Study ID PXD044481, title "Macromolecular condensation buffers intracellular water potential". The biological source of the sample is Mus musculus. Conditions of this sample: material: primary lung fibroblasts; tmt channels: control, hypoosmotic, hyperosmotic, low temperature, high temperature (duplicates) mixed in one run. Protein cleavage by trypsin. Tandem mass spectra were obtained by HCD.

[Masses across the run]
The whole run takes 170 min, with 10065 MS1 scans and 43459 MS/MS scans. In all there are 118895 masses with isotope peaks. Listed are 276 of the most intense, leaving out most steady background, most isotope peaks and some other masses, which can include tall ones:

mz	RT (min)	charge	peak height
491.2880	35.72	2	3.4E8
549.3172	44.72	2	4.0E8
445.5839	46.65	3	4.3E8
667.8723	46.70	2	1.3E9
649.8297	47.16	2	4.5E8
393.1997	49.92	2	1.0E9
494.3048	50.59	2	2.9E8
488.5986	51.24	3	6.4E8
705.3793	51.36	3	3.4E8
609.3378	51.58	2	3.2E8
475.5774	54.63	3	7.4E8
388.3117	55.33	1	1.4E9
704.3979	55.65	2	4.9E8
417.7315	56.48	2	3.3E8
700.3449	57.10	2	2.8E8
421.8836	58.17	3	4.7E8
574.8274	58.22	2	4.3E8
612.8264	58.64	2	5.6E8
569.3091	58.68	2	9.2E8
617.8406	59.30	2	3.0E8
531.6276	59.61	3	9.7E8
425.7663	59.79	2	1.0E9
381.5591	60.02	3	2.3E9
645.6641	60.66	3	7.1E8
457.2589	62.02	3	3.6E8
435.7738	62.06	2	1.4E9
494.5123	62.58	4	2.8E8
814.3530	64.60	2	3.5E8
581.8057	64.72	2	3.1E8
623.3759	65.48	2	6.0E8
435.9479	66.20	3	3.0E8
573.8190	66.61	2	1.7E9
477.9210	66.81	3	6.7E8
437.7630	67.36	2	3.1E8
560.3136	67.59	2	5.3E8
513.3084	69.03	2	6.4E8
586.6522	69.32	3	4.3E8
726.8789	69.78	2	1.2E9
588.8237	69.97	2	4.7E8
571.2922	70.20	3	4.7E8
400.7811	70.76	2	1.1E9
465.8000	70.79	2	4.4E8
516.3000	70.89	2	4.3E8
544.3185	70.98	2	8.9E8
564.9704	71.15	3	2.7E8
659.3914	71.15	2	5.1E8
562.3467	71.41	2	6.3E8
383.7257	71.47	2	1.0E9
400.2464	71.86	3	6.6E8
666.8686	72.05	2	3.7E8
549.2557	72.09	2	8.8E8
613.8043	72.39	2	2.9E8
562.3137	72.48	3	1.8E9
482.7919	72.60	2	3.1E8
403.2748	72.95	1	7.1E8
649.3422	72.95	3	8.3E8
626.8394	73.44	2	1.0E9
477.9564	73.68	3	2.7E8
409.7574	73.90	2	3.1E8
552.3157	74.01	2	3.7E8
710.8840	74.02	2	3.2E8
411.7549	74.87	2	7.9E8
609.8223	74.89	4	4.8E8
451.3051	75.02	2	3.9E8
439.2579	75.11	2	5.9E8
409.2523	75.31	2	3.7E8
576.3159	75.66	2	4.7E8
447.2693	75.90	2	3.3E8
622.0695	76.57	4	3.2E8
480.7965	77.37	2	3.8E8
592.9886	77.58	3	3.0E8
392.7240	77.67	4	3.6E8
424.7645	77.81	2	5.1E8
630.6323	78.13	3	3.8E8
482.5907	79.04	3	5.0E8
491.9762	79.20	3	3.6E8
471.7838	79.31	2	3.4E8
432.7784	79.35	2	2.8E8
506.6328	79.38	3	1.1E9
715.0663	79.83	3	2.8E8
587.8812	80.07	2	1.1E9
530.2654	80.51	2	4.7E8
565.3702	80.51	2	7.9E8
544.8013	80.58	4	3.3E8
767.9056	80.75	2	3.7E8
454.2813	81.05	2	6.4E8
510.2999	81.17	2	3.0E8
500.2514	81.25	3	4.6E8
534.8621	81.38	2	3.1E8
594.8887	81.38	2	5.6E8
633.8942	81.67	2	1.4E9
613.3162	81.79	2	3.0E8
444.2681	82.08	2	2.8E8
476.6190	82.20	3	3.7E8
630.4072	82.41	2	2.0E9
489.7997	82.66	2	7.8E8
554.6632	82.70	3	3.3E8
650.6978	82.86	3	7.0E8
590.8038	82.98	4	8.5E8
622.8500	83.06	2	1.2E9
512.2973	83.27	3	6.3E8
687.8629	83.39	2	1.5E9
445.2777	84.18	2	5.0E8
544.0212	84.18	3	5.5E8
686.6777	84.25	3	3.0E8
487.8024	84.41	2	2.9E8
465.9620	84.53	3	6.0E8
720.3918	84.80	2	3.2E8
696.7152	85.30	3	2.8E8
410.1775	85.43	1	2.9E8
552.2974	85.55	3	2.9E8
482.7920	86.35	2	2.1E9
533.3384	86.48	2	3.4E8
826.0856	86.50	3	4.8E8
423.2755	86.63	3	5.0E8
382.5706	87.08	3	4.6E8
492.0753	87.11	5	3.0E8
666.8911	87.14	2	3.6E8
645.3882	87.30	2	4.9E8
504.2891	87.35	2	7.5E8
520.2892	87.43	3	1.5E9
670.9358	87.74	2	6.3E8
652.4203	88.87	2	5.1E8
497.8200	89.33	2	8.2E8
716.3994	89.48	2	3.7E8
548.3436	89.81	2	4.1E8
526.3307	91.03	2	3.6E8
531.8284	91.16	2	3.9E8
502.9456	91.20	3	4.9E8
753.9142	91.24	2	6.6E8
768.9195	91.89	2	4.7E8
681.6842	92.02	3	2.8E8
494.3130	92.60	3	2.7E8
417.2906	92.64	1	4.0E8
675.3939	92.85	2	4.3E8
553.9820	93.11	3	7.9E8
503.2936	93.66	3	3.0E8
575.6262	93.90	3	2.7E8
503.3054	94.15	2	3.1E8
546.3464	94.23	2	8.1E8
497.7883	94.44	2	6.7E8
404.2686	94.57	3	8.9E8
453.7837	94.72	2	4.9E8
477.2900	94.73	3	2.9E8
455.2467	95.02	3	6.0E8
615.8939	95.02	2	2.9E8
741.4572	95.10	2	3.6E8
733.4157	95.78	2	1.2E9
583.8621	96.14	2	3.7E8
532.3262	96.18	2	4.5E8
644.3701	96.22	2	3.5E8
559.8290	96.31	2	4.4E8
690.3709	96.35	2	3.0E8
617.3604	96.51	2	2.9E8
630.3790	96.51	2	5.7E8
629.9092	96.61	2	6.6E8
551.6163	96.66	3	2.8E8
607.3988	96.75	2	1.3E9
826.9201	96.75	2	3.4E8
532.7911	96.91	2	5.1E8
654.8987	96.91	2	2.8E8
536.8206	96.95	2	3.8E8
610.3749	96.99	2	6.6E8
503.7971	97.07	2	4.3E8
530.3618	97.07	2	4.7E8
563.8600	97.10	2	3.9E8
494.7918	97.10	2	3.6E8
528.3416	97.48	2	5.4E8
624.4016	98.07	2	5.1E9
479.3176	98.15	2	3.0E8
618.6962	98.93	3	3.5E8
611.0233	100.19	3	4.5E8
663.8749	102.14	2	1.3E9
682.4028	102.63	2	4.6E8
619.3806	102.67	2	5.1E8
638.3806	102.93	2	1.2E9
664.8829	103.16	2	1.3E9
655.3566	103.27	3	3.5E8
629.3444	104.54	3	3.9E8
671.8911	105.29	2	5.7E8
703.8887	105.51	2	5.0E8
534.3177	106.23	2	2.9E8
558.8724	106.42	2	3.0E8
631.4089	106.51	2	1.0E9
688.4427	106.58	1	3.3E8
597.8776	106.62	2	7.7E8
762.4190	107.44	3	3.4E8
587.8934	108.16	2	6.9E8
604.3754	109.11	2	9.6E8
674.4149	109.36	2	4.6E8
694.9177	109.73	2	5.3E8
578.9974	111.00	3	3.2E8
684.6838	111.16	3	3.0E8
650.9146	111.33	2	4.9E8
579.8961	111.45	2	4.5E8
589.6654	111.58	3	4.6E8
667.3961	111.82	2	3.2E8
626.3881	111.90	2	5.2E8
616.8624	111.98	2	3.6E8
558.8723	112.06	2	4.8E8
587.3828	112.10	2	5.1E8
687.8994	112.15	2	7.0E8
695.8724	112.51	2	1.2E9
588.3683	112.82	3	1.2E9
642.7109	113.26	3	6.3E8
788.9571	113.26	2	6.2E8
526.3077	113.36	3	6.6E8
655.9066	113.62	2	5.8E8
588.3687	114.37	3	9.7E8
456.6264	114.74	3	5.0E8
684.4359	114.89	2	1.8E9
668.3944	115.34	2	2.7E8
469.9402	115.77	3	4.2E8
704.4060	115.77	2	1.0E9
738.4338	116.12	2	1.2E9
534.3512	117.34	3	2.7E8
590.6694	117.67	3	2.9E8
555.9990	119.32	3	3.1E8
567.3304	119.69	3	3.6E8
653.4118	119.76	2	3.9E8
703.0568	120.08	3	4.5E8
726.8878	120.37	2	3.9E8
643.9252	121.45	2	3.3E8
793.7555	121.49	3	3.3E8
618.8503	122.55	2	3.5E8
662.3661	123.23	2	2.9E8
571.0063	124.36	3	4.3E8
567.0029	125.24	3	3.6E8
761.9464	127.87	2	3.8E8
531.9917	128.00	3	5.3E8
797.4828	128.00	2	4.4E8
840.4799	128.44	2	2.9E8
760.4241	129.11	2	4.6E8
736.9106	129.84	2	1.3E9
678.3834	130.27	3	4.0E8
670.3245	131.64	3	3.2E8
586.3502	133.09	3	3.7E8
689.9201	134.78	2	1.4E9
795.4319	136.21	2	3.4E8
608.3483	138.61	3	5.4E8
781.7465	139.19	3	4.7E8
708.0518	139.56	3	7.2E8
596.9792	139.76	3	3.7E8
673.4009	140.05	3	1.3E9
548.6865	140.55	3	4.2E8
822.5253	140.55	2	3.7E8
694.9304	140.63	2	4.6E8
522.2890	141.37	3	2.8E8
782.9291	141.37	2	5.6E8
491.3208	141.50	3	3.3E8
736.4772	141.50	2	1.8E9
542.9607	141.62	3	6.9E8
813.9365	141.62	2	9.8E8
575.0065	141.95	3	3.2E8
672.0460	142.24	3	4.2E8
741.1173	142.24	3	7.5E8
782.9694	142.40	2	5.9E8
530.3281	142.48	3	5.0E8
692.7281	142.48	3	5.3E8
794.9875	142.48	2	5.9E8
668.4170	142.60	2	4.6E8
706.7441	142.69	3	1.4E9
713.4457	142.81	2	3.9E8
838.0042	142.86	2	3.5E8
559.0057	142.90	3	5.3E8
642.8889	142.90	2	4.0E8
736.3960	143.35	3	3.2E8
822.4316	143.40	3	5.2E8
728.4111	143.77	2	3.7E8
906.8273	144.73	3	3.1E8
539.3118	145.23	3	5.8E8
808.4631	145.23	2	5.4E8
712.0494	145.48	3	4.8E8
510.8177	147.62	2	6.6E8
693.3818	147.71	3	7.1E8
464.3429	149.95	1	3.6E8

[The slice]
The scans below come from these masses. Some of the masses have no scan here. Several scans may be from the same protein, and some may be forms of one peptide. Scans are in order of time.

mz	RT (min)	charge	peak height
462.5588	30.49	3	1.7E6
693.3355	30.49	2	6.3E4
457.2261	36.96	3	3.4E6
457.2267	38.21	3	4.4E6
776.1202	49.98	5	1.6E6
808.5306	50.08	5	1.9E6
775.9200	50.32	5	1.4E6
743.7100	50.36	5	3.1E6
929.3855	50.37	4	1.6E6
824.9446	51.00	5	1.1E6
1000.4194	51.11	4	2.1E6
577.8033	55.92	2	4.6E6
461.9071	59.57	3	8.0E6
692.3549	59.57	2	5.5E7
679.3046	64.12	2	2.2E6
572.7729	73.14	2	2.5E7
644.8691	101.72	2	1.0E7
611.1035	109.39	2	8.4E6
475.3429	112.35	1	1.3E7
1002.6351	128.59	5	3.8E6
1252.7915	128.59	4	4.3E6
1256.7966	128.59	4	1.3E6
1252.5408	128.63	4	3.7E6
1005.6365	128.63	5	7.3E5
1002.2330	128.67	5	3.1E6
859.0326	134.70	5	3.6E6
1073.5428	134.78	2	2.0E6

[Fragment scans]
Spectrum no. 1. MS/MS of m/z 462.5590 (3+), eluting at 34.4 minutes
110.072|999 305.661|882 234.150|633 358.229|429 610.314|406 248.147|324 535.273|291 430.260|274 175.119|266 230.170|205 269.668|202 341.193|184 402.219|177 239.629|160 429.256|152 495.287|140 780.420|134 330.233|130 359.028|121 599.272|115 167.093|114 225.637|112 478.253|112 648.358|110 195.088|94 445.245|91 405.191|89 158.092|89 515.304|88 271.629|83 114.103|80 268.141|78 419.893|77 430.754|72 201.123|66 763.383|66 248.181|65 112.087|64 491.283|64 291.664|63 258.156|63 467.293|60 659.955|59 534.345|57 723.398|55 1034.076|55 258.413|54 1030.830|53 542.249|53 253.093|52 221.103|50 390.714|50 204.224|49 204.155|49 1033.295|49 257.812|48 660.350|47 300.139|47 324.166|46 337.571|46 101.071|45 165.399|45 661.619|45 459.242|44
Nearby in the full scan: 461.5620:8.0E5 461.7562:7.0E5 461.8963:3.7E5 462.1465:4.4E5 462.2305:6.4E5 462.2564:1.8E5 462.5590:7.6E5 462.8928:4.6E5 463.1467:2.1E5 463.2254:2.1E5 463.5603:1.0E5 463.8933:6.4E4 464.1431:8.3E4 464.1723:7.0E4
Assigned peaks: imm. Q at 101.071, imm. H at 110.072, imm. R-NH3 at 112.087, y1-NH3 at 158.092, internal GH-CO at 167.093, y1 at 175.119, internal GH at 195.088, intact tag at 230.170, b2++ at 248.147, internal HD at 253.093, y2-CH4SO at 258.156, b3++ at 305.661, a1 at 330.233, b1 at 358.229, b5++ at 390.714, y3-CH4SO at 405.191, b6++ at 459.242, a2 at 467.293, b2 at 495.287, y4-CH4SO at 542.249, y5-CH4SO at 599.272, b3 at 610.314, b4 at 723.398, b5 at 780.420
Candidates, best first: {"(tmt)-QHDLGHM(ox)M(ox)R": "99%"}
Source protein: Fibronectin (Fn1, P11276)

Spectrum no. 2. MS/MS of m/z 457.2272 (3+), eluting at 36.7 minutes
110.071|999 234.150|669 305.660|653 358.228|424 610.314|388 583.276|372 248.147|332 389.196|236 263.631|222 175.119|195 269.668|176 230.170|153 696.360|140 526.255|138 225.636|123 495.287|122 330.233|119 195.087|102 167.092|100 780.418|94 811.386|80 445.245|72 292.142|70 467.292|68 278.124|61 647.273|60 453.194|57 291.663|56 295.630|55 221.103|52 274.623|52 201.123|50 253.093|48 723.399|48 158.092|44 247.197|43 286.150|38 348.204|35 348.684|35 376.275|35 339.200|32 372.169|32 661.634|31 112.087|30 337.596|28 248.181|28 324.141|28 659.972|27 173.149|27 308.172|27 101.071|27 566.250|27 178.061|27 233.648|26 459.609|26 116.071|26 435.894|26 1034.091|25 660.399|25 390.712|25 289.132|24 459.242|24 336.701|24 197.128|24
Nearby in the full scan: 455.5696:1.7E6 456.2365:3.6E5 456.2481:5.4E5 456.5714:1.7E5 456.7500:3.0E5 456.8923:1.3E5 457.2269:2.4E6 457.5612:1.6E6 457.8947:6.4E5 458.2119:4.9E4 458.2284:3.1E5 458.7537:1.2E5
Compared with scan 1, the neutral mass is about 16.00 Da lighter. The peaks in common include scan 1's b2++, b3, b3++, b4, b5, b5++, b6++ and y1.
Assigned peaks: imm. Q at 101.071, imm. H at 110.071, imm. R-NH3 at 112.087, y1-NH3 at 158.092, internal GH-CO at 167.092, y1 at 175.119, internal GH at 195.087, intact tag at 230.170, b2++ at 248.147, internal HD at 253.093, y4-CH4SO++ at 263.631, y2-NH3 at 289.132, y5-CH4SO++ at 292.142, y4++ at 295.630, b3++ at 305.660, internal LGH at 308.172, y5++ at 324.141, a1 at 330.233, b1 at 358.228, y6-NH3++ at 372.169, y3-CH4SO at 389.196, b5++ at 390.712, prec-CH4SO+++ at 435.894, y3 at 453.194, b6++ at 459.242, a2 at 467.292, b2 at 495.287, y4-CH4SO at 526.255, y5-CH4SO at 583.276, b3 at 610.314, y5 at 647.273, y6-CH4SO at 696.360, b4 at 723.399, b5 at 780.418, y7-CH4SO at 811.386
Candidates, best first: {"(tmt)-QHDLGHM(ox)MR": "95%", "(tmt)-QHDLGHMM(ox)R": "5%"}
Source protein: Fibronectin (Fn1, P11276)

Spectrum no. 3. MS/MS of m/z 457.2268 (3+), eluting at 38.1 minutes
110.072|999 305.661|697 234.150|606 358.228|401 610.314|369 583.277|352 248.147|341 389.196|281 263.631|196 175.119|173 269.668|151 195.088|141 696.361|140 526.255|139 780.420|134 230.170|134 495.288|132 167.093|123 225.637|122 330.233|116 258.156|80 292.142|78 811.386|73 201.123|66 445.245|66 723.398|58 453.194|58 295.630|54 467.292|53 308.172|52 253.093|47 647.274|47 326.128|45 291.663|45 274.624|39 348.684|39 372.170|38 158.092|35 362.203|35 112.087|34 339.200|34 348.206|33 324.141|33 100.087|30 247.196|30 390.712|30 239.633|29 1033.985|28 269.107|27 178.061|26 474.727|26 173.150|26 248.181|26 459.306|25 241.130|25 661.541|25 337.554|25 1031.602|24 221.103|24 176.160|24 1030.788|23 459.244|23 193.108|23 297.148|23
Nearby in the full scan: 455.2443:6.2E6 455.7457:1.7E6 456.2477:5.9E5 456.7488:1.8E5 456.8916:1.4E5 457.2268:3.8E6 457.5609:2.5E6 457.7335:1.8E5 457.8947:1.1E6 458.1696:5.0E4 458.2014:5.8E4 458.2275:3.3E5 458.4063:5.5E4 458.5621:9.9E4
Same precursor as scan 2. Recurring here: scan 2's b5, b5++, b6++, y1, y3, y4++, y5 and y5++.
Assigned peaks: imm. H at 110.072, imm. R-NH3 at 112.087, y1-NH3 at 158.092, internal GH-CO at 167.093, y1 at 175.119, internal GH at 195.088, intact tag at 230.170, b2-NH3++ at 239.633, b2++ at 248.147, internal HD at 253.093, y4-CH4SO++ at 263.631, y5-CH4SO++ at 292.142, y4++ at 295.630, b3-NH3++ at 297.148, b3++ at 305.661, internal LGH at 308.172, y5++ at 324.141, a1 at 330.233, b1 at 358.228, b4++ at 362.203, y6-NH3++ at 372.170, y3-CH4SO at 389.196, b5++ at 390.712, y3 at 453.194, b6++ at 459.244, a2 at 467.292, b2 at 495.288, y4-CH4SO at 526.255, y5-CH4SO at 583.277, b3 at 610.314, y5 at 647.274, y6-CH4SO at 696.361, b4 at 723.398, b5 at 780.420, y7-CH4SO at 811.386
Candidates, best first: {"(tmt)-QHDLGHM(ox)MR": "60%", "(tmt)-QHDLGHMM(ox)R": "35%"}
Source protein: Fibronectin (Fn1, P11276)

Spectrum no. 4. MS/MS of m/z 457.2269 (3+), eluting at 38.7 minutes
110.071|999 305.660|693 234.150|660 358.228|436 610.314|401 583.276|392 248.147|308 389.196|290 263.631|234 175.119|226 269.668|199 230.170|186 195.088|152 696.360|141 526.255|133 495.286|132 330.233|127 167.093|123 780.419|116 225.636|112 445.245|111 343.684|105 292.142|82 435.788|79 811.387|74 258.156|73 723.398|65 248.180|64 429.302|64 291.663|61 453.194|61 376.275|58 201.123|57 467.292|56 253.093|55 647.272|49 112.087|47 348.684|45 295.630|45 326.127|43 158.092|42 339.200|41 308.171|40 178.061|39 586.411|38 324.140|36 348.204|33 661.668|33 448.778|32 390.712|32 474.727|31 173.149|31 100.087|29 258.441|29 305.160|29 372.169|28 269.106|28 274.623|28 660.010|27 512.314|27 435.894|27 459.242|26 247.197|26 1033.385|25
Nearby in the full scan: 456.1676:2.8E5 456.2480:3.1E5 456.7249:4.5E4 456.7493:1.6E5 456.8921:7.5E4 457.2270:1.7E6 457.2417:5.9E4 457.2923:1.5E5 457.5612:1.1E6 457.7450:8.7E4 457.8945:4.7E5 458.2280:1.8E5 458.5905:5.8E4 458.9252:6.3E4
Same precursor as scan 2, but 2 min later. Shared peaks include scan 2's b5, b5++, b6++, y1, y3, y4++, y5 and y5++.
Assigned peaks: imm. H at 110.071, imm. R-NH3 at 112.087, y1-NH3 at 158.092, internal GH-CO at 167.093, y1 at 175.119, internal GH at 195.088, intact tag at 230.170, b2++ at 248.147, internal HD at 253.093, y4-CH4SO++ at 263.631, y5-CH4SO++ at 292.142, y4++ at 295.630, b3++ at 305.660, internal LGH at 308.171, y5++ at 324.140, a1 at 330.233, b1 at 358.228, y6-NH3++ at 372.169, y3-CH4SO at 389.196, b5++ at 390.712, prec-CH4SO+++ at 435.894, y3 at 453.194, b6++ at 459.242, a2 at 467.292, b2 at 495.286, y4-CH4SO at 526.255, y5-CH4SO at 583.276, b3 at 610.314, y5 at 647.272, y6-CH4SO at 696.360, b4 at 723.398, b5 at 780.419, y7-CH4SO at 811.387
Candidates, best first: {"(tmt)-QHDLGHM(ox)MR": "65%", "(tmt)-QHDLGHMM(ox)R": "30%"}
Source protein: Fibronectin (Fn1, P11276)

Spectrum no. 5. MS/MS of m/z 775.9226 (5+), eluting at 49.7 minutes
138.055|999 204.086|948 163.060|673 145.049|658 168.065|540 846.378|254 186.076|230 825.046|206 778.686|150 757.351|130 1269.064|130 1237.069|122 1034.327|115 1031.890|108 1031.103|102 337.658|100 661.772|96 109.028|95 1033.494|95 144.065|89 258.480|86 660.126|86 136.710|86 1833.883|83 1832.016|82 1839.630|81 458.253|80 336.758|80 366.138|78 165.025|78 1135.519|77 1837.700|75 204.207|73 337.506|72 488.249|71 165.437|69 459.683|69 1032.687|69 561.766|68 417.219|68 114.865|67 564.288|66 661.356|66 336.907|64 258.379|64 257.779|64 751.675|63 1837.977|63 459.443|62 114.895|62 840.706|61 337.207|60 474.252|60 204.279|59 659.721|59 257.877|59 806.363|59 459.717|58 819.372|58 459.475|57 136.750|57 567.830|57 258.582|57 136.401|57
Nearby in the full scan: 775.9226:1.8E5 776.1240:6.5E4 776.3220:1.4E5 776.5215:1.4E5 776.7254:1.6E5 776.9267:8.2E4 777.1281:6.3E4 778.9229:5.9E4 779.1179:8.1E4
Assigned peaks: ox HexNAc fragment at 138.055, ox HexNAc fragment at 144.065, ox HexNAc-2H2O at 168.065, ox HexNAc-H2O at 186.076, ox HexNAc at 204.086, ox HexHexNAc at 366.138, y4 at 417.219, b6++ at 488.249, b7++ at 561.766, y5 at 564.288, Y0+++ at 778.686, Y1+++ at 846.378, Y1++ at 1269.064
Candidates, best first: {"(tmt)-RHEEGHM(ox)LN(HexNAc2Hex7)C(cam)TC(cam)FGQGR isolated at M+1": "90%"}
Source protein: Fibronectin (Fn1, P11276)

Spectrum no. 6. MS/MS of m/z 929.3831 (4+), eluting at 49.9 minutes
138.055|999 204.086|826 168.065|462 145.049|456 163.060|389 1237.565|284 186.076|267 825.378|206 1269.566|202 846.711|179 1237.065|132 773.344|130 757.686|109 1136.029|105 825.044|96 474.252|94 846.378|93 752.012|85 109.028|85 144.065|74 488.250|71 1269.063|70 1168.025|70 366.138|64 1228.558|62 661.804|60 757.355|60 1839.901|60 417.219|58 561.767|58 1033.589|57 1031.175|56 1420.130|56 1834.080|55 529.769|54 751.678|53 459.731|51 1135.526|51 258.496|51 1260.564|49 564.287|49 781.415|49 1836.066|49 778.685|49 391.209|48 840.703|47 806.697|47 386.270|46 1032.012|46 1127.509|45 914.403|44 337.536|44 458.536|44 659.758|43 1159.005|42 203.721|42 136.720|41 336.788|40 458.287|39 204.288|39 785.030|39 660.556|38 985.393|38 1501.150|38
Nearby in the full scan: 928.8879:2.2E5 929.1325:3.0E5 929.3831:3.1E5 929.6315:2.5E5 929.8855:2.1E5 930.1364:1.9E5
Assigned peaks: ox HexNAc fragment at 138.055, ox HexNAc fragment at 144.065, ox HexNAc-2H2O at 168.065, ox HexNAc-H2O at 186.076, ox HexNAc at 204.086, ox HexHexNAc at 366.138, b1 at 386.270, b4++ at 391.209, y4 at 417.219, b6++ at 488.250, b7++ at 561.767, y5 at 564.287, Y0+++ at 778.685, b4 at 781.415, Y1+++ at 846.378, Y1+++ iso1 at 846.711, y8 at 985.393, Y1++ at 1269.063, Y1++ iso1 at 1269.566
Candidates, best first: {"(tmt)-RHEEGHM(ox)LN(HexNAc2Hex6)C(cam)TC(cam)FGQGR isolated at M+2": "90%"}
Source protein: Fibronectin (Fn1, P11276)

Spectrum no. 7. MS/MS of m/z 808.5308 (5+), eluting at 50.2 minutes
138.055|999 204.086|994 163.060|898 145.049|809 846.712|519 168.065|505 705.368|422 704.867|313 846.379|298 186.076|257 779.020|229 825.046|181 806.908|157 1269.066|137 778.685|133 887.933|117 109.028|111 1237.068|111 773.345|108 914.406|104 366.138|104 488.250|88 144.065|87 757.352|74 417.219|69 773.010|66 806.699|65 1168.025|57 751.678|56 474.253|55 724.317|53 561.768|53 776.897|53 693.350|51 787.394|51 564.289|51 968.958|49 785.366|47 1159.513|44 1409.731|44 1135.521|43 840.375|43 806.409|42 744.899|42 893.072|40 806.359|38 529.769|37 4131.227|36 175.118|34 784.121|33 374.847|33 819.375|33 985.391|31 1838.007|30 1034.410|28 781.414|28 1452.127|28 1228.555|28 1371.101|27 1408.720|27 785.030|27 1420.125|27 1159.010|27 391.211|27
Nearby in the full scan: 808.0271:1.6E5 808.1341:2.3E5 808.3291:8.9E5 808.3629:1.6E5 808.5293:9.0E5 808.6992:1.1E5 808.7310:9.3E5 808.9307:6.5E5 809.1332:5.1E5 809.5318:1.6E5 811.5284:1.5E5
Assigned peaks: ox HexNAc fragment at 138.055, ox HexNAc fragment at 144.065, ox HexNAc-2H2O at 168.065, y1 at 175.118, ox HexNAc-H2O at 186.076, ox HexNAc at 204.086, ox HexHexNAc at 366.138, b7+++ at 374.847, b4++ at 391.211, y4 at 417.219, b6++ at 488.250, b7++ at 561.768, y5 at 564.289, y6 at 724.317, Y0+++ at 778.685, Y0+++ iso1 at 779.020, b4 at 781.414, Y1+++ at 846.379, Y1+++ iso1 at 846.712, y8 at 985.391, Y1++ at 1269.066
Candidates, best first: {"(tmt)-RHEEGHM(ox)LN(HexNAc2Hex8)C(cam)TC(cam)FGQGR isolated at M+2": "90%"}
Source protein: Fibronectin (Fn1, P11276)

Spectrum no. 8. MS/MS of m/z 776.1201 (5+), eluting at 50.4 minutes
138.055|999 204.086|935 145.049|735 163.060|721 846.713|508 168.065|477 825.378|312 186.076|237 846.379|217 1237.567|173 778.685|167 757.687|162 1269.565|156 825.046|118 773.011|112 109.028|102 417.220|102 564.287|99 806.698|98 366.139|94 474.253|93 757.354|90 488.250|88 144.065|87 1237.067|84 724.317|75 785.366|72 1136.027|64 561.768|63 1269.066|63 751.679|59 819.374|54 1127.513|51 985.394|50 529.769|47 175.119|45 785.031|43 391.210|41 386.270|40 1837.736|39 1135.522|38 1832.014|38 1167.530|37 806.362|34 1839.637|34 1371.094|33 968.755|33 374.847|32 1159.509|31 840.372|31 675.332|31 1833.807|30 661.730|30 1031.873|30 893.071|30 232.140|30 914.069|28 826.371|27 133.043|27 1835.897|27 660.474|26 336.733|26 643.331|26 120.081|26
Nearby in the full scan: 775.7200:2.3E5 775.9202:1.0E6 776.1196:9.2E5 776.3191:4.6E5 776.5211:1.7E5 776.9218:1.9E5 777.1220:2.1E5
Assigned peaks: imm. F at 120.081, imm. C(cam) at 133.043, ox HexNAc fragment at 138.055, ox HexNAc fragment at 144.065, ox HexNAc-2H2O at 168.065, y1 at 175.119, ox HexNAc-H2O at 186.076, ox HexNAc at 204.086, y2 at 232.140, ox HexHexNAc at 366.139, b7+++ at 374.847, b1 at 386.270, b4++ at 391.210, y4 at 417.220, b6++ at 488.250, b7++ at 561.768, y5 at 564.287, b9++ at 675.332, y6 at 724.317, Y0+++ at 778.685, Y1+++ at 846.379, Y1+++ iso1 at 846.713, Y2+++ at 914.069, y8 at 985.394, Y0++ at 1167.530, Y1++ at 1269.066, Y1++ iso1 at 1269.565
Candidates, best first: {"(tmt)-RHEEGHM(ox)LN(HexNAc2Hex7)C(cam)TC(cam)FGQGR isolated at M+2": "90%"}
Source protein: Fibronectin (Fn1, P11276)

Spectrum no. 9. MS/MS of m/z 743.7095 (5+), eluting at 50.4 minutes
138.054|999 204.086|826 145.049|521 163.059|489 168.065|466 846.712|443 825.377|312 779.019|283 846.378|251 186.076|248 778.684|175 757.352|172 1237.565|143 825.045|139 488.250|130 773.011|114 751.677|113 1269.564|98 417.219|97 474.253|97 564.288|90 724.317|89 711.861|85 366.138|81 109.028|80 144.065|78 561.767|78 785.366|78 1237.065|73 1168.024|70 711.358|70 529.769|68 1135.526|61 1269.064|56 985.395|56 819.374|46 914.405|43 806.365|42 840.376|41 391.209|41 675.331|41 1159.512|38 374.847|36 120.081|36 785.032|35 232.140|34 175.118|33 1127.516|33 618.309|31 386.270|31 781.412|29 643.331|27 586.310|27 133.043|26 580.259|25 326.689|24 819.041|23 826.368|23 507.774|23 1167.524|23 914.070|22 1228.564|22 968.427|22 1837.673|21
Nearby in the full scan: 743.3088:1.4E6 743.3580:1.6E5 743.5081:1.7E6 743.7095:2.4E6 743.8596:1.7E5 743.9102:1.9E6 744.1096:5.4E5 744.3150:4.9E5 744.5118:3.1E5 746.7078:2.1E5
Assigned peaks: imm. F at 120.081, imm. C(cam) at 133.043, ox HexNAc fragment at 138.054, ox HexNAc fragment at 144.065, ox HexNAc-2H2O at 168.065, y1 at 175.118, ox HexNAc-H2O at 186.076, ox HexNAc at 204.086, y2 at 232.140, b3++ at 326.689, ox HexHexNAc at 366.138, b7+++ at 374.847, b1 at 386.270, b4++ at 391.209, y4 at 417.219, b6++ at 488.250, b7++ at 561.767, y5 at 564.288, b8++ at 618.309, b9++ at 675.331, y6 at 724.317, Y0+++ at 778.684, Y0+++ iso1 at 779.019, b4 at 781.412, Y1+++ at 846.378, Y1+++ iso1 at 846.712, Y2+++ at 914.070, Y2+++ iso1 at 914.405, y8 at 985.395, Y0++ at 1167.524, Y0++ iso1 at 1168.024, Y1++ at 1269.064, Y1++ iso1 at 1269.564
Candidates, best first: {"(tmt)-RHEEGHM(ox)LN(HexNAc2Hex6)C(cam)TC(cam)FGQGR isolated at M+2": "90%"}
Source protein: Fibronectin (Fn1, P11276)

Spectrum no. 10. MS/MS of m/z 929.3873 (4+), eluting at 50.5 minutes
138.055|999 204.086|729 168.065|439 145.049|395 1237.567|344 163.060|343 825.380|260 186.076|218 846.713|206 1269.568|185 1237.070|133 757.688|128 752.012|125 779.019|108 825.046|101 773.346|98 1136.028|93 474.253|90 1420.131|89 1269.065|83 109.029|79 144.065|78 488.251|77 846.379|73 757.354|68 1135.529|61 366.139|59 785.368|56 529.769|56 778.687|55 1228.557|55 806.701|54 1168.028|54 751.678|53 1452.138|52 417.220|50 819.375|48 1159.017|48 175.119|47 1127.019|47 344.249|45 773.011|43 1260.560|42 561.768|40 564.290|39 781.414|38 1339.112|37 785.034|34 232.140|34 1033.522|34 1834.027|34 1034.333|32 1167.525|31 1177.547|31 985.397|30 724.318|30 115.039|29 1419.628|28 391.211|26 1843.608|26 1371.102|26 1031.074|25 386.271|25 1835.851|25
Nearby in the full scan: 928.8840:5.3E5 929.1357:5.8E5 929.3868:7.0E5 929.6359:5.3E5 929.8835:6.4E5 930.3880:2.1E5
Assigned peaks: ox HexNAc fragment at 138.055, ox HexNAc fragment at 144.065, ox HexNAc-2H2O at 168.065, y1 at 175.119, ox HexNAc-H2O at 186.076, ox HexNAc at 204.086, y2 at 232.140, ox HexHexNAc at 366.139, b1 at 386.271, b4++ at 391.211, y4 at 417.220, b6++ at 488.251, b7++ at 561.768, y5 at 564.290, y6 at 724.318, Y0+++ at 778.687, Y0+++ iso1 at 779.019, b4 at 781.414, Y1+++ at 846.379, Y1+++ iso1 at 846.713, y8 at 985.397, Y0++ at 1167.525, Y0++ iso1 at 1168.028, Y1++ at 1269.065, Y1++ iso1 at 1269.568
Candidates, best first: {"(tmt)-RHEEGHM(ox)LN(HexNAc2Hex6)C(cam)TC(cam)FGQGR isolated at M+2": "90%"}
Source protein: Fibronectin (Fn1, P11276)

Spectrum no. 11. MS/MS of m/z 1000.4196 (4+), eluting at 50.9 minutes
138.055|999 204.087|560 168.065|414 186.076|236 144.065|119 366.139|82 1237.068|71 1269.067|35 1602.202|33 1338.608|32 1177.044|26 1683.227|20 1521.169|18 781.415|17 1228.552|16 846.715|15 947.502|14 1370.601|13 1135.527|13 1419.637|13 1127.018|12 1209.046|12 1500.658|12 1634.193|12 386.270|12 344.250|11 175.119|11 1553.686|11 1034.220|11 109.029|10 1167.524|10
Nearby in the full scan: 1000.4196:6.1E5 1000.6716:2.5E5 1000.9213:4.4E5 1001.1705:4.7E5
Assigned peaks: no assignments
Candidates, best first: no reliable match

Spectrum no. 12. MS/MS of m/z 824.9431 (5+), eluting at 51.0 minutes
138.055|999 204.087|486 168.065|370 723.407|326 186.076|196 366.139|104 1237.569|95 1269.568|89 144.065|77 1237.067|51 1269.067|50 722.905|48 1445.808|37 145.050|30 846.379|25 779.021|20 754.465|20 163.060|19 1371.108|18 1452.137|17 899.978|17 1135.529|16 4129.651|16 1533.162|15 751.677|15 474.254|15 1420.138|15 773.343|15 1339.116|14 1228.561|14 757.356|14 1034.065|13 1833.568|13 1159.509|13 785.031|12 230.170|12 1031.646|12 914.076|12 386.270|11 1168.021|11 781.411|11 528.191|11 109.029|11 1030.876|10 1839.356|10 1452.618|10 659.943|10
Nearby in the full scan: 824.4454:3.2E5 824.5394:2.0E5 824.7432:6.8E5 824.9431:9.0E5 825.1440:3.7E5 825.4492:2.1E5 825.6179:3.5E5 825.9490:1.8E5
Assigned peaks: no assignments
Candidates, best first: no peptide assigned

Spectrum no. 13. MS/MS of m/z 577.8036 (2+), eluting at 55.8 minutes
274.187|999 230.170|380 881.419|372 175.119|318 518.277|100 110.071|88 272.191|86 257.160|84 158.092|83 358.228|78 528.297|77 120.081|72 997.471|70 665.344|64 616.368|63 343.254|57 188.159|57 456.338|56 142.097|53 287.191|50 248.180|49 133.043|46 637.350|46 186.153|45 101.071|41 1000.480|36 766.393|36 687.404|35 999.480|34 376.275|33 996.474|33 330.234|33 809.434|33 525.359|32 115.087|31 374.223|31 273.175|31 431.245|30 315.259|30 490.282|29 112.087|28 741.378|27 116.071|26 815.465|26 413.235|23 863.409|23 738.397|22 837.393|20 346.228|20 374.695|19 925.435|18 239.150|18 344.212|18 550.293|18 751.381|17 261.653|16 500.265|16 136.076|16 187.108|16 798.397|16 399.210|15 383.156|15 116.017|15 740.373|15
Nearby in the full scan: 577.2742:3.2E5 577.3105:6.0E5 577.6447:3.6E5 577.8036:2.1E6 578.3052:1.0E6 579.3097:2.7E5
Assigned peaks: imm. R-NH3 at 112.087, imm. F at 120.081, y1-NH3 at 158.092, y1 at 175.119, intact tag at 230.170, y2-NH3 at 257.160, y2 at 274.187, b1 at 287.191, a2 at 346.228, b2 at 374.223, b3-H2O at 413.235, b3 at 431.245, a4 at 490.282, b4-H2O at 500.265, b4 at 518.277, a5 at 637.350, b5 at 665.344, a6 at 738.397, b6 at 766.393, b7-H2O at 863.409, b7 at 881.419
Candidates, best first: {"(tmt)-GSGSFTDVR": "99%"}
Source protein: Fibronectin (Fn1, P11276)

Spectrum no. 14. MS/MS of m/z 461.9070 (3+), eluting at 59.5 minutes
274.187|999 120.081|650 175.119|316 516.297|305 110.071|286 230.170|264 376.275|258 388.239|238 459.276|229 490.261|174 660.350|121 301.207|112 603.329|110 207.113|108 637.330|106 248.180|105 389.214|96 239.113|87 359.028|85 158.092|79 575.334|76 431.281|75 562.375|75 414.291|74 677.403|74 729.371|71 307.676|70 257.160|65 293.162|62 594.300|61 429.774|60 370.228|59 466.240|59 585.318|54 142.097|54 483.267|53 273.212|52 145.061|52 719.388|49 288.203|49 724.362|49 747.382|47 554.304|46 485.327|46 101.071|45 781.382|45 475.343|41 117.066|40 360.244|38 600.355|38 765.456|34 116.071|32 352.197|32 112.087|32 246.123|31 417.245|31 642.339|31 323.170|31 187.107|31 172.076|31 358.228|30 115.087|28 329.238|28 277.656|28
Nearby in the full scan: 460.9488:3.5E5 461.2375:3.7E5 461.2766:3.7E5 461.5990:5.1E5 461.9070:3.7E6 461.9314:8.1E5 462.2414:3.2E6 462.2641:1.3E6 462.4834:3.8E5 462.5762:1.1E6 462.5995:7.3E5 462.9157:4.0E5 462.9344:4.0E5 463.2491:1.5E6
Compared with scan 13, the neutral mass is about 229.11 Da heavier. The peaks in common include that scan's y1 and y2. Shifted by that mass: that scan's b1 to 516.297 (b4 here), b2 to 603.329 (b5 here), b3 to 660.350 (b6 here), b4 to 747.382 (b7 here).
Assigned peaks: imm. R-NH3 at 112.087, internal GS-CO at 117.066, imm. F at 120.081, internal GS at 145.061, y1-NH3 at 158.092, y1 at 175.119, intact tag at 230.170, y2-NH3 at 257.160, a1 at 273.212, y2 at 274.187, b1 at 301.207, a2 at 360.244, b2-H2O at 370.228, b2 at 388.239, y3 at 389.214, a3 at 431.281, b3 at 459.276, y4 at 490.261, b4 at 516.297, a5 at 575.334, b5-H2O at 585.318, b5 at 603.329, y5 at 637.330, b6-H2O at 642.339, b6 at 660.350, a7 at 719.388, y6 at 724.362, b7-H2O at 729.371, b7 at 747.382, y7 at 781.382
Candidates, best first: {"(tmt)-ASAGSGSFTDVR": "99%"}
Source protein: Fibronectin (Fn1, P11276)

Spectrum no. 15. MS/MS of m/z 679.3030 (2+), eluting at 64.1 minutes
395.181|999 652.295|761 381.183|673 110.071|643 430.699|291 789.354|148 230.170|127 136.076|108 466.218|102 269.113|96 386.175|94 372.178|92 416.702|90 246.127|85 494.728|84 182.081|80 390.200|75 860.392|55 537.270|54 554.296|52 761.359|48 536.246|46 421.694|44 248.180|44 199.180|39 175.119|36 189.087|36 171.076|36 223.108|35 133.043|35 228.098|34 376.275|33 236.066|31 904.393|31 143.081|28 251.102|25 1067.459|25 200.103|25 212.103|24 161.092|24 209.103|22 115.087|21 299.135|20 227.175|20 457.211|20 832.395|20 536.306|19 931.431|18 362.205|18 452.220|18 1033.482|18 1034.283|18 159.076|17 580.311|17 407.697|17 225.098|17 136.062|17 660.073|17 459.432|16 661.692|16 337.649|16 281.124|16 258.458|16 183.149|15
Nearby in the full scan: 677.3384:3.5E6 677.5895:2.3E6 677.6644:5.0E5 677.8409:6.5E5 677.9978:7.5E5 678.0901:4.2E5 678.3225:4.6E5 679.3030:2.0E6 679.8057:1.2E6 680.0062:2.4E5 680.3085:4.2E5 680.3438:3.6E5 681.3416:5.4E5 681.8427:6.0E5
Assigned peaks: imm. H at 110.071, internal AA-CO at 115.087, imm. C(cam) at 133.043, imm. Y at 136.076, internal AA at 143.081, internal GT at 159.076, internal TS-CO at 161.092, internal TS-H2O at 171.076, y1 at 182.081, internal TS at 189.087, internal AAG at 200.103, internal HA at 209.103, intact tag at 230.170, y2-H2O at 251.102, y2 at 269.113, a1 at 362.205, b1 at 390.200, b5-H2O++ at 421.694, b5++ at 430.699, b6-H2O++ at 457.211, b6++ at 466.218, b7++ at 494.728, b8-H2O++ at 536.246, b2 at 537.270, b3 at 652.295, a4 at 761.359, b4 at 789.354, a5 at 832.395, b5 at 860.392, b6 at 931.431
Candidates, best first: {"(tmt)-C(cam)FDHAAGTSY": "99%"}
Source protein: Fibronectin (Fn1, P11276)

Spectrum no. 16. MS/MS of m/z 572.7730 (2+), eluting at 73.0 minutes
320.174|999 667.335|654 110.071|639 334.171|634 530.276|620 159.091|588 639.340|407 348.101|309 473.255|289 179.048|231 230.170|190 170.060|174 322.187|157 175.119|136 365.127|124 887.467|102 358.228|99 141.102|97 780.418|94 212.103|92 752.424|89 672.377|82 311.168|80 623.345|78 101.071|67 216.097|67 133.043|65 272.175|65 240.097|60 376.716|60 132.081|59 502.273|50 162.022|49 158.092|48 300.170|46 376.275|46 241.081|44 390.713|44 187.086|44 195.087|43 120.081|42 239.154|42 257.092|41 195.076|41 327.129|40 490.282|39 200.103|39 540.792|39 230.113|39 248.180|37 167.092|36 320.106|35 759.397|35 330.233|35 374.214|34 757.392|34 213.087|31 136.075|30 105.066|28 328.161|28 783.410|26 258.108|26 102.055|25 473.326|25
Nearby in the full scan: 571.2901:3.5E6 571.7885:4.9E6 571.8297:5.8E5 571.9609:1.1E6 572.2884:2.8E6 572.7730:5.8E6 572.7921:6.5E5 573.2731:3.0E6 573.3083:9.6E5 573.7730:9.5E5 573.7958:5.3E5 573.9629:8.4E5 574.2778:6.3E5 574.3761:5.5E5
Assigned peaks: imm. Q at 101.071, imm. H at 110.071, imm. C(cam) at 133.043, imm. W at 159.091, internal GH-CO at 167.092, y1 at 179.048, internal GH at 195.087, intact tag at 230.170, internal LW-CO at 272.175, internal LW at 300.170, a1 at 330.233, b4++ at 334.171, b1 at 358.228, y2 at 365.127, b5++ at 390.713, b2 at 473.255, b3 at 530.276, a4 at 639.340, b4 at 667.335, a5 at 752.424, b5 at 780.418
Candidates, best first: {"(tmt)-QDGHLWC(cam)": "95%"}
Source protein: Fibronectin (Fn1, P11276)

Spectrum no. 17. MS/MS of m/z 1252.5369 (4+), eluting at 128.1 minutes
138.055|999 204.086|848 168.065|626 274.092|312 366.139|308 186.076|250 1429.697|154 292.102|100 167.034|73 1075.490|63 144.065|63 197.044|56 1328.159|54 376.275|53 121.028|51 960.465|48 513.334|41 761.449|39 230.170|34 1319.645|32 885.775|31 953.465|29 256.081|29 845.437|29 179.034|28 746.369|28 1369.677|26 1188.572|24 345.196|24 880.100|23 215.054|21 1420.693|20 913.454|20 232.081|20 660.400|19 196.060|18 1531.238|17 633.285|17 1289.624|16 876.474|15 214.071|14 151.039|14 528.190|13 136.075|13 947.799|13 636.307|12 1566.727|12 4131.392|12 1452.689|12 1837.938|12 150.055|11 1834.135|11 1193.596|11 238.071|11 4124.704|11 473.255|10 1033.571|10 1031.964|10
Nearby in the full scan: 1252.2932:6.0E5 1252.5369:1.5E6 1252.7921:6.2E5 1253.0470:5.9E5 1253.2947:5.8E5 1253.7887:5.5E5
Assigned peaks: imm. Y at 136.075, ox HexNAc fragment at 138.055, ox HexNAc fragment at 144.065, ox HexNAc-2H2O at 168.065, ox HexNAc-H2O at 186.076, ox HexNAc at 204.086, intact tag at 230.170, ox NeuAc-H2O at 274.092, ox NeuAc at 292.102, b1 at 345.196, ox HexHexNAc at 366.139, y1 at 376.275, b2 at 473.255, y2 at 513.334, ox Hex2HexNAc at 528.190, b3 at 633.285, y3 at 660.400, b4 at 746.369, y4 at 761.449, b5 at 845.437, y5 at 876.474, Y0+++ at 885.775, Y1+++ at 953.465, b6 at 960.465, b7 at 1075.490, b8 at 1188.572, b9 at 1289.624, Y0++ at 1328.159, Y1++ at 1429.697, b10 at 1452.689, Y2++ at 1531.238, b11 at 1566.727
Candidates, best first: {"(tmt)-DQC(cam)IVDDITYNVNDTFHK(tmt), glycosylated (about 2352 Da of glycan, composition uncertain)": "90%"}
Source protein: Fibronectin (Fn1, P11276)

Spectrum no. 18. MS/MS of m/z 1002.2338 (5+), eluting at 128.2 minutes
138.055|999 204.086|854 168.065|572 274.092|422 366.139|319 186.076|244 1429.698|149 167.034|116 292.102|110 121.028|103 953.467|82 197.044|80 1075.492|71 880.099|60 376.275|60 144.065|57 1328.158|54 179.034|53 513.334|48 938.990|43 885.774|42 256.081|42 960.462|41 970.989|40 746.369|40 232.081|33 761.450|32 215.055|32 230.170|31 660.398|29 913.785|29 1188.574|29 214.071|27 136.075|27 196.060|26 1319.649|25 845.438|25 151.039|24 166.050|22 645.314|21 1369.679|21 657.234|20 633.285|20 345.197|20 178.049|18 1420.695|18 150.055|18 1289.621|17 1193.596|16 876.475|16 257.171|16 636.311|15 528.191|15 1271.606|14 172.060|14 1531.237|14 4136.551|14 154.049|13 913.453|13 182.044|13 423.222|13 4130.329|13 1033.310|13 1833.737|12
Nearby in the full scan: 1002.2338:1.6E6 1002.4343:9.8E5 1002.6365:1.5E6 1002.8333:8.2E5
Assigned peaks: imm. Y at 136.075, ox HexNAc fragment at 138.055, ox HexNAc fragment at 144.065, ox HexNAc-2H2O at 168.065, ox HexNAc-H2O at 186.076, ox HexNAc at 204.086, intact tag at 230.170, y2++ at 257.171, ox NeuAc-H2O at 274.092, ox NeuAc at 292.102, b1 at 345.197, ox HexHexNAc at 366.139, y1 at 376.275, y2 at 513.334, ox Hex2HexNAc at 528.191, b3 at 633.285, ox HexHexNAcNeuAc at 657.234, y3 at 660.398, b4 at 746.369, y4 at 761.450, b5 at 845.438, y5 at 876.475, Y0+++ at 885.774, Y1+++ at 953.467, b6 at 960.462, b7 at 1075.492, b8 at 1188.574, b9-H2O at 1271.606, b9 at 1289.621, Y0++ at 1328.158, Y1++ at 1429.698, Y2++ at 1531.237
Candidates, best first: {"(tmt)-DQC(cam)IVDDITYNVNDTFHK(tmt) with an N-glycan of about 2352 Da, composition not settled": "90%"}
Source protein: Fibronectin (Fn1, P11276)

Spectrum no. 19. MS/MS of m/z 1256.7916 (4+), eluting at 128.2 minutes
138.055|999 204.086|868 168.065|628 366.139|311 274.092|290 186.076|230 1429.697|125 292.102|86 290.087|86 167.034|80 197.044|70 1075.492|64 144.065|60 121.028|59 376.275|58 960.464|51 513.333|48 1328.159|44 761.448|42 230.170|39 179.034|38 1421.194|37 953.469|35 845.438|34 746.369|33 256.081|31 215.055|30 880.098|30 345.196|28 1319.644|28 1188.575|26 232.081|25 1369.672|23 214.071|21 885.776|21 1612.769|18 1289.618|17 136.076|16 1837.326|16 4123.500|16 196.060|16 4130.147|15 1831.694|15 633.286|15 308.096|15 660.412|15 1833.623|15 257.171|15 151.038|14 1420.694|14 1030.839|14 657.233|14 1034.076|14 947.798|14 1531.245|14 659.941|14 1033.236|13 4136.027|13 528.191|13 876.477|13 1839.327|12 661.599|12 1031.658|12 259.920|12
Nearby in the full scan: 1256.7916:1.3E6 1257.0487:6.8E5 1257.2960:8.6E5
Assigned peaks: imm. Y at 136.076, ox HexNAc fragment at 138.055, ox HexNAc fragment at 144.065, ox HexNAc-2H2O at 168.065, ox HexNAc-H2O at 186.076, ox HexNAc at 204.086, intact tag at 230.170, y2++ at 257.171, ox NeuAc-H2O at 274.092, ox NeuAc at 292.102, b1 at 345.196, ox HexHexNAc at 366.139, y1 at 376.275, y2 at 513.333, ox Hex2HexNAc at 528.191, b3 at 633.286, ox HexHexNAcNeuAc at 657.233, b4 at 746.369, y4 at 761.448, b5 at 845.438, y5 at 876.477, Y0+++ at 885.776, Y1+++ at 953.469, b6 at 960.464, b7 at 1075.492, b8 at 1188.575, b9 at 1289.618, Y0++ at 1328.159, Y1++ at 1429.697, Y2++ at 1531.245
Candidates, best first: {"(tmt)-DQC(cam)IVDDITYNVNDTFHK(tmt) carrying about 2368 Da of N-glycan of unsettled composition, taking the precursor as the M+1 isotope peak": "90%"}
Source protein: Fibronectin (Fn1, P11276)

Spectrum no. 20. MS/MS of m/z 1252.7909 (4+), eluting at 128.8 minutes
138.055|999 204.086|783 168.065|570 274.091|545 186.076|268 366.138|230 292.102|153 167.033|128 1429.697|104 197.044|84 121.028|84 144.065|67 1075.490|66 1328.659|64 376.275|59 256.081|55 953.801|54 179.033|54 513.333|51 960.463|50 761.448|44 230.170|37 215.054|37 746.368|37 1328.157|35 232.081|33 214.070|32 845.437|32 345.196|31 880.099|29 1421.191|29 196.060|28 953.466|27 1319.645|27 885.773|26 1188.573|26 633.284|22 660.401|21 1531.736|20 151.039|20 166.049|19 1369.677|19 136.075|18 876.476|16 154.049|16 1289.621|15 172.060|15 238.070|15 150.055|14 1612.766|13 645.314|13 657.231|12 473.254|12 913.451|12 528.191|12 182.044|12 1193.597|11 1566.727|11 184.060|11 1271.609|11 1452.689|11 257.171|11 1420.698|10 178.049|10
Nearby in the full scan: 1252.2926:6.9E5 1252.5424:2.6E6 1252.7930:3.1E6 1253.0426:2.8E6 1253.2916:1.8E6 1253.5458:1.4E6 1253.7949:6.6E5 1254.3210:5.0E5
Assigned peaks: imm. Y at 136.075, ox HexNAc fragment at 138.055, ox HexNAc fragment at 144.065, ox HexNAc-2H2O at 168.065, ox HexNAc-H2O at 186.076, ox HexNAc at 204.086, intact tag at 230.170, y2++ at 257.171, b1 at 345.196, ox HexHexNAc at 366.138, y1 at 376.275, b2 at 473.254, y2 at 513.333, ox Hex2HexNAc at 528.191, b3 at 633.284, y3 at 660.401, b4 at 746.368, y4 at 761.448, b5 at 845.437, y5 at 876.476, Y0+++ at 885.773, Y1+++ at 953.466, Y1+++ iso1 at 953.801, b6 at 960.463, b7 at 1075.490, b8 at 1188.573, b9-H2O at 1271.609, b9 at 1289.621, Y0++ at 1328.157, Y0++ iso1 at 1328.659, Y1++ at 1429.697, b10 at 1452.689, b11 at 1566.727
Candidates, best first: {"(tmt)-DQC(cam)IVDDITYNVNDTFHK(tmt) carrying about 2353 Da of N-glycan of unsettled composition": "90%"}
Source protein: Fibronectin (Fn1, P11276)

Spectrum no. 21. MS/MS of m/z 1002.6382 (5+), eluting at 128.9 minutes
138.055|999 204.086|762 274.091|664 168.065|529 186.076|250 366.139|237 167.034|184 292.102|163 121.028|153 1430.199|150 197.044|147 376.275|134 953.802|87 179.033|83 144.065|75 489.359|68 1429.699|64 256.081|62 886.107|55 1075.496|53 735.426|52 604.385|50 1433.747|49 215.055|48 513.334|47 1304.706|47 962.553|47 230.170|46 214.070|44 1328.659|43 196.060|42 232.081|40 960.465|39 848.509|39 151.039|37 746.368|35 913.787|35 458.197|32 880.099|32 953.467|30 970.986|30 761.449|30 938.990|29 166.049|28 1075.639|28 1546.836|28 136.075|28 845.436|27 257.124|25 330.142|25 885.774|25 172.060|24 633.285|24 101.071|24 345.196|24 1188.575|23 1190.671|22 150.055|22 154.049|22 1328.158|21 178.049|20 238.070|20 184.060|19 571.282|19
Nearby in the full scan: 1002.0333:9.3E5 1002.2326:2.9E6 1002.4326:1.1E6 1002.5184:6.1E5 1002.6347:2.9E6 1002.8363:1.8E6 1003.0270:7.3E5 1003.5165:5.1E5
Assigned peaks: imm. Q at 101.071, imm. Y at 136.075, ox HexNAc fragment at 138.055, ox HexNAc fragment at 144.065, ox HexNAc-2H2O at 168.065, ox HexNAc-H2O at 186.076, ox HexNAc at 204.086, intact tag at 230.170, b1 at 345.196, ox HexHexNAc at 366.139, y1 at 376.275, y2 at 513.334, b3 at 633.285, b4 at 746.368, y4 at 761.449, b5 at 845.436, Y0+++ at 885.774, Y0+++ iso1 at 886.107, Y1+++ at 953.467, Y1+++ iso1 at 953.802, b6 at 960.465, b7 at 1075.496, b8 at 1188.575, Y0++ at 1328.158, Y0++ iso1 at 1328.659, Y1++ at 1429.699, Y1++ iso1 at 1430.199
Candidates, best first: {"(tmt)-DQC(cam)IVDDITYNVNDTFHK(tmt) carrying about 2353 Da of N-glycan of unsettled composition, taking the precursor as the M+1 isotope peak": "90%"}
Source protein: Fibronectin (Fn1, P11276)

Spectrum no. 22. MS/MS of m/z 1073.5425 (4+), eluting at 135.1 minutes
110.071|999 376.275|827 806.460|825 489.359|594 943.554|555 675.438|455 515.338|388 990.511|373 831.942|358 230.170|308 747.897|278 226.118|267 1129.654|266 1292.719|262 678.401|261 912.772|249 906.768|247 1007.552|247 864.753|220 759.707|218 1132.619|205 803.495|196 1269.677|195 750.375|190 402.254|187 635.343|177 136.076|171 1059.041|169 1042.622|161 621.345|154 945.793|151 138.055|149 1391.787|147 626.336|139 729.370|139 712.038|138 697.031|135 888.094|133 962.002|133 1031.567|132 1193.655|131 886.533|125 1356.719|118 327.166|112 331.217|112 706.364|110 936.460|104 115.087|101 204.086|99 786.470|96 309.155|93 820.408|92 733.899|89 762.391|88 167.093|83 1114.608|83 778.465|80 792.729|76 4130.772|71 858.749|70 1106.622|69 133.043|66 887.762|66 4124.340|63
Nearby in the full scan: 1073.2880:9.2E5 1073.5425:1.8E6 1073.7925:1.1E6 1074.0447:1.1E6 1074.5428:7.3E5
Assigned peaks: imm. H at 110.071, imm. C(cam) at 133.043, imm. Y at 136.076, internal QP at 226.118, intact tag at 230.170, internal PQT-H2O at 309.155, internal PQT at 327.166, b1 at 331.217, y1 at 376.275, b2 at 402.254, y2 at 489.359, b3 at 515.338, b9-H2O++ at 626.336, b9++ at 635.343, y3 at 675.438, b4 at 678.401, b17+++ at 706.364, b11++ at 747.897, b18+++ at 759.707, a5 at 778.465, y4-NH3 at 786.470, b19+++ at 792.729, y4 at 803.495, b5 at 806.460, b13++ at 831.942, b21+++ at 864.753, y5-CH4SO at 886.533, b23+++ at 912.772, y6-CH4SO at 943.554, b24+++ at 945.793, b15++ at 962.002, b16++ at 990.511, y6 at 1007.552, b7 at 1031.567, y7-CH4SO at 1042.622, b17++ at 1059.041, y7 at 1106.622, b8-H2O at 1114.608, y8-CH4SO at 1129.654, b8 at 1132.619, y8 at 1193.655, b9 at 1269.677, y9-CH4SO at 1292.719, y9 at 1356.719, y10-CH4SO at 1391.787
Candidates, best first: {"(tmt)-TAIYQPQTHPQPAPYGHC(cam)VTDSGVVYSVGM(ox)QWLK(tmt) isolated at M+1": "99%"}
Source protein: Fibronectin (Fn1, P11276)

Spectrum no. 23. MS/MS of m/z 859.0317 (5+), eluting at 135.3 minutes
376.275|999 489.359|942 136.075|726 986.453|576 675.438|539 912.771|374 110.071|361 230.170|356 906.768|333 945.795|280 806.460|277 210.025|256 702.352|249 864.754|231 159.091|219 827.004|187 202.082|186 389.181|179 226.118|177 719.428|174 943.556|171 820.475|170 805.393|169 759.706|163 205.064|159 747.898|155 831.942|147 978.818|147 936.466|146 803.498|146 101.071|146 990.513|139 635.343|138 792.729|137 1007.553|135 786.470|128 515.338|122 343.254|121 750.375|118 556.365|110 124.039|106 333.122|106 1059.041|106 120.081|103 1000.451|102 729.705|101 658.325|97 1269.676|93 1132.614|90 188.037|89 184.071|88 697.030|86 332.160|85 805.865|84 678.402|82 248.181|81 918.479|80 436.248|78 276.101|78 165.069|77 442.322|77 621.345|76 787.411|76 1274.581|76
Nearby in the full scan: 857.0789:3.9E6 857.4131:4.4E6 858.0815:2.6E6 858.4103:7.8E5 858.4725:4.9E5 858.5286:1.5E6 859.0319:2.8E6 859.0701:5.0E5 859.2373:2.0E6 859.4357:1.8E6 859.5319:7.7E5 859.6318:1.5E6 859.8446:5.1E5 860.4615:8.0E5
Assigned peaks: imm. Q at 101.071, imm. H at 110.071, imm. Y at 136.075, imm. W at 159.091, internal GM(ox) at 205.064, internal QP at 226.118, intact tag at 230.170, internal M(ox)Q at 276.101, internal APY at 332.160, internal GM(ox)Q at 333.122, y1 at 376.275, internal YQP at 389.181, y2 at 489.359, b3 at 515.338, b9++ at 635.343, y3 at 675.438, b4 at 678.402, b11++ at 747.898, b18+++ at 759.706, y4-NH3 at 786.470, b12-H2O++ at 787.411, b19+++ at 792.729, y4 at 803.498, b5 at 806.460, b13++ at 831.942, b21+++ at 864.754, b23+++ at 912.771, y6-CH4SO at 943.556, b24+++ at 945.795, b25+++ at 978.818, b16++ at 990.513, y6 at 1007.553, b17++ at 1059.041, b8 at 1132.614, b9 at 1269.676
Candidates, best first: {"(tmt)-TAIYQPQTHPQPAPYGHC(cam)VTDSGVVYSVGM(ox)QWLK(tmt) isolated at M+1": "99%"}
Source protein: Fibronectin (Fn1, P11276)

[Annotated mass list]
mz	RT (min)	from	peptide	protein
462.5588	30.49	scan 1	(tmt)-QHDLGHM(ox)M(ox)R	Fn1
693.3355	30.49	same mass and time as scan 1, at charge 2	(tmt)-QHDLGHM(ox)M(ox)R	Fn1
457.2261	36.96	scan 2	(tmt)-QHDLGHM(ox)MR (site uncertain)	Fn1
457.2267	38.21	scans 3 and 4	(tmt)-QHDLGHM(ox)MR (site uncertain)	Fn1
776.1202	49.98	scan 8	(tmt)-RHEEGHM(ox)LN(HexNAc2Hex7)C(cam)TC(cam)FGQGR isolated at M+2	Fn1
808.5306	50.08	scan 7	(tmt)-RHEEGHM(ox)LN(HexNAc2Hex8)C(cam)TC(cam)FGQGR isolated at M+2	Fn1
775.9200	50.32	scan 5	(tmt)-RHEEGHM(ox)LN(HexNAc2Hex7)C(cam)TC(cam)FGQGR isolated at M+1	Fn1
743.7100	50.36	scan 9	(tmt)-RHEEGHM(ox)LN(HexNAc2Hex6)C(cam)TC(cam)FGQGR isolated at M+2	Fn1
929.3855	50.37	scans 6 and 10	(tmt)-RHEEGHM(ox)LN(HexNAc2Hex6)C(cam)TC(cam)FGQGR isolated at M+2	Fn1
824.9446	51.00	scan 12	not assigned	-
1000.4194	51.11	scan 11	not assigned	-
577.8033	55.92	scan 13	(tmt)-GSGSFTDVR	Fn1
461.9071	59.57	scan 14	(tmt)-ASAGSGSFTDVR	Fn1
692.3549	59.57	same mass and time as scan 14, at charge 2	(tmt)-ASAGSGSFTDVR	Fn1
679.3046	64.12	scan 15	(tmt)-C(cam)FDHAAGTSY	Fn1
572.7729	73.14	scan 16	(tmt)-QDGHLWC(cam)	Fn1
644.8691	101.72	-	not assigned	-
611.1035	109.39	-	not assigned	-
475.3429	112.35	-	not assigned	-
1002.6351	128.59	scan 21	(tmt)-DQC(cam)IVDDITYNVNDTFHK(tmt) plus an N-glycan near 2353 Da; its composition is open, taking the precursor as the M+1 isotope peak	Fn1
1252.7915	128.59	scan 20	(tmt)-DQC(cam)IVDDITYNVNDTFHK(tmt) with an N-glycan of about 2353 Da, composition not settled	Fn1
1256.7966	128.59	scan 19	(tmt)-DQC(cam)IVDDITYNVNDTFHK(tmt) carrying about 2368 Da of N-glycan of unsettled composition, taking the precursor as the M+1 isotope peak	Fn1
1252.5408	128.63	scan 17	(tmt)-DQC(cam)IVDDITYNVNDTFHK(tmt) plus an N-glycan near 2352 Da; its composition is open	Fn1
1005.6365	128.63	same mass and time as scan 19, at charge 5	(tmt)-DQC(cam)IVDDITYNVNDTFHK(tmt) plus an N-glycan near 2368 Da; its composition is open, taking the precursor as the M+1 isotope peak	Fn1
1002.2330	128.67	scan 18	(tmt)-DQC(cam)IVDDITYNVNDTFHK(tmt) with an N-glycan of about 2352 Da, composition not settled	Fn1
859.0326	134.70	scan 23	(tmt)-TAIYQPQTHPQPAPYGHC(cam)VTDSGVVYSVGM(ox)QWLK(tmt) isolated at M+1	Fn1
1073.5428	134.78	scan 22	(tmt)-TAIYQPQTHPQPAPYGHC(cam)VTDSGVVYSVGM(ox)QWLK(tmt) isolated at M+1	Fn1

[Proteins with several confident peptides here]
- Scans 1, 2, 3, 4, 5, 6, 7, 8, 9, 10, 13, 14, 15, 16, 17, 18, 19, 20, 21, 22 and 23: 8 peptides of Fibronectin (Fn1, P11276). These scans cover residues 187-196, 279-324, 380-386, 487-495 and 516-550 of its 2477 residues.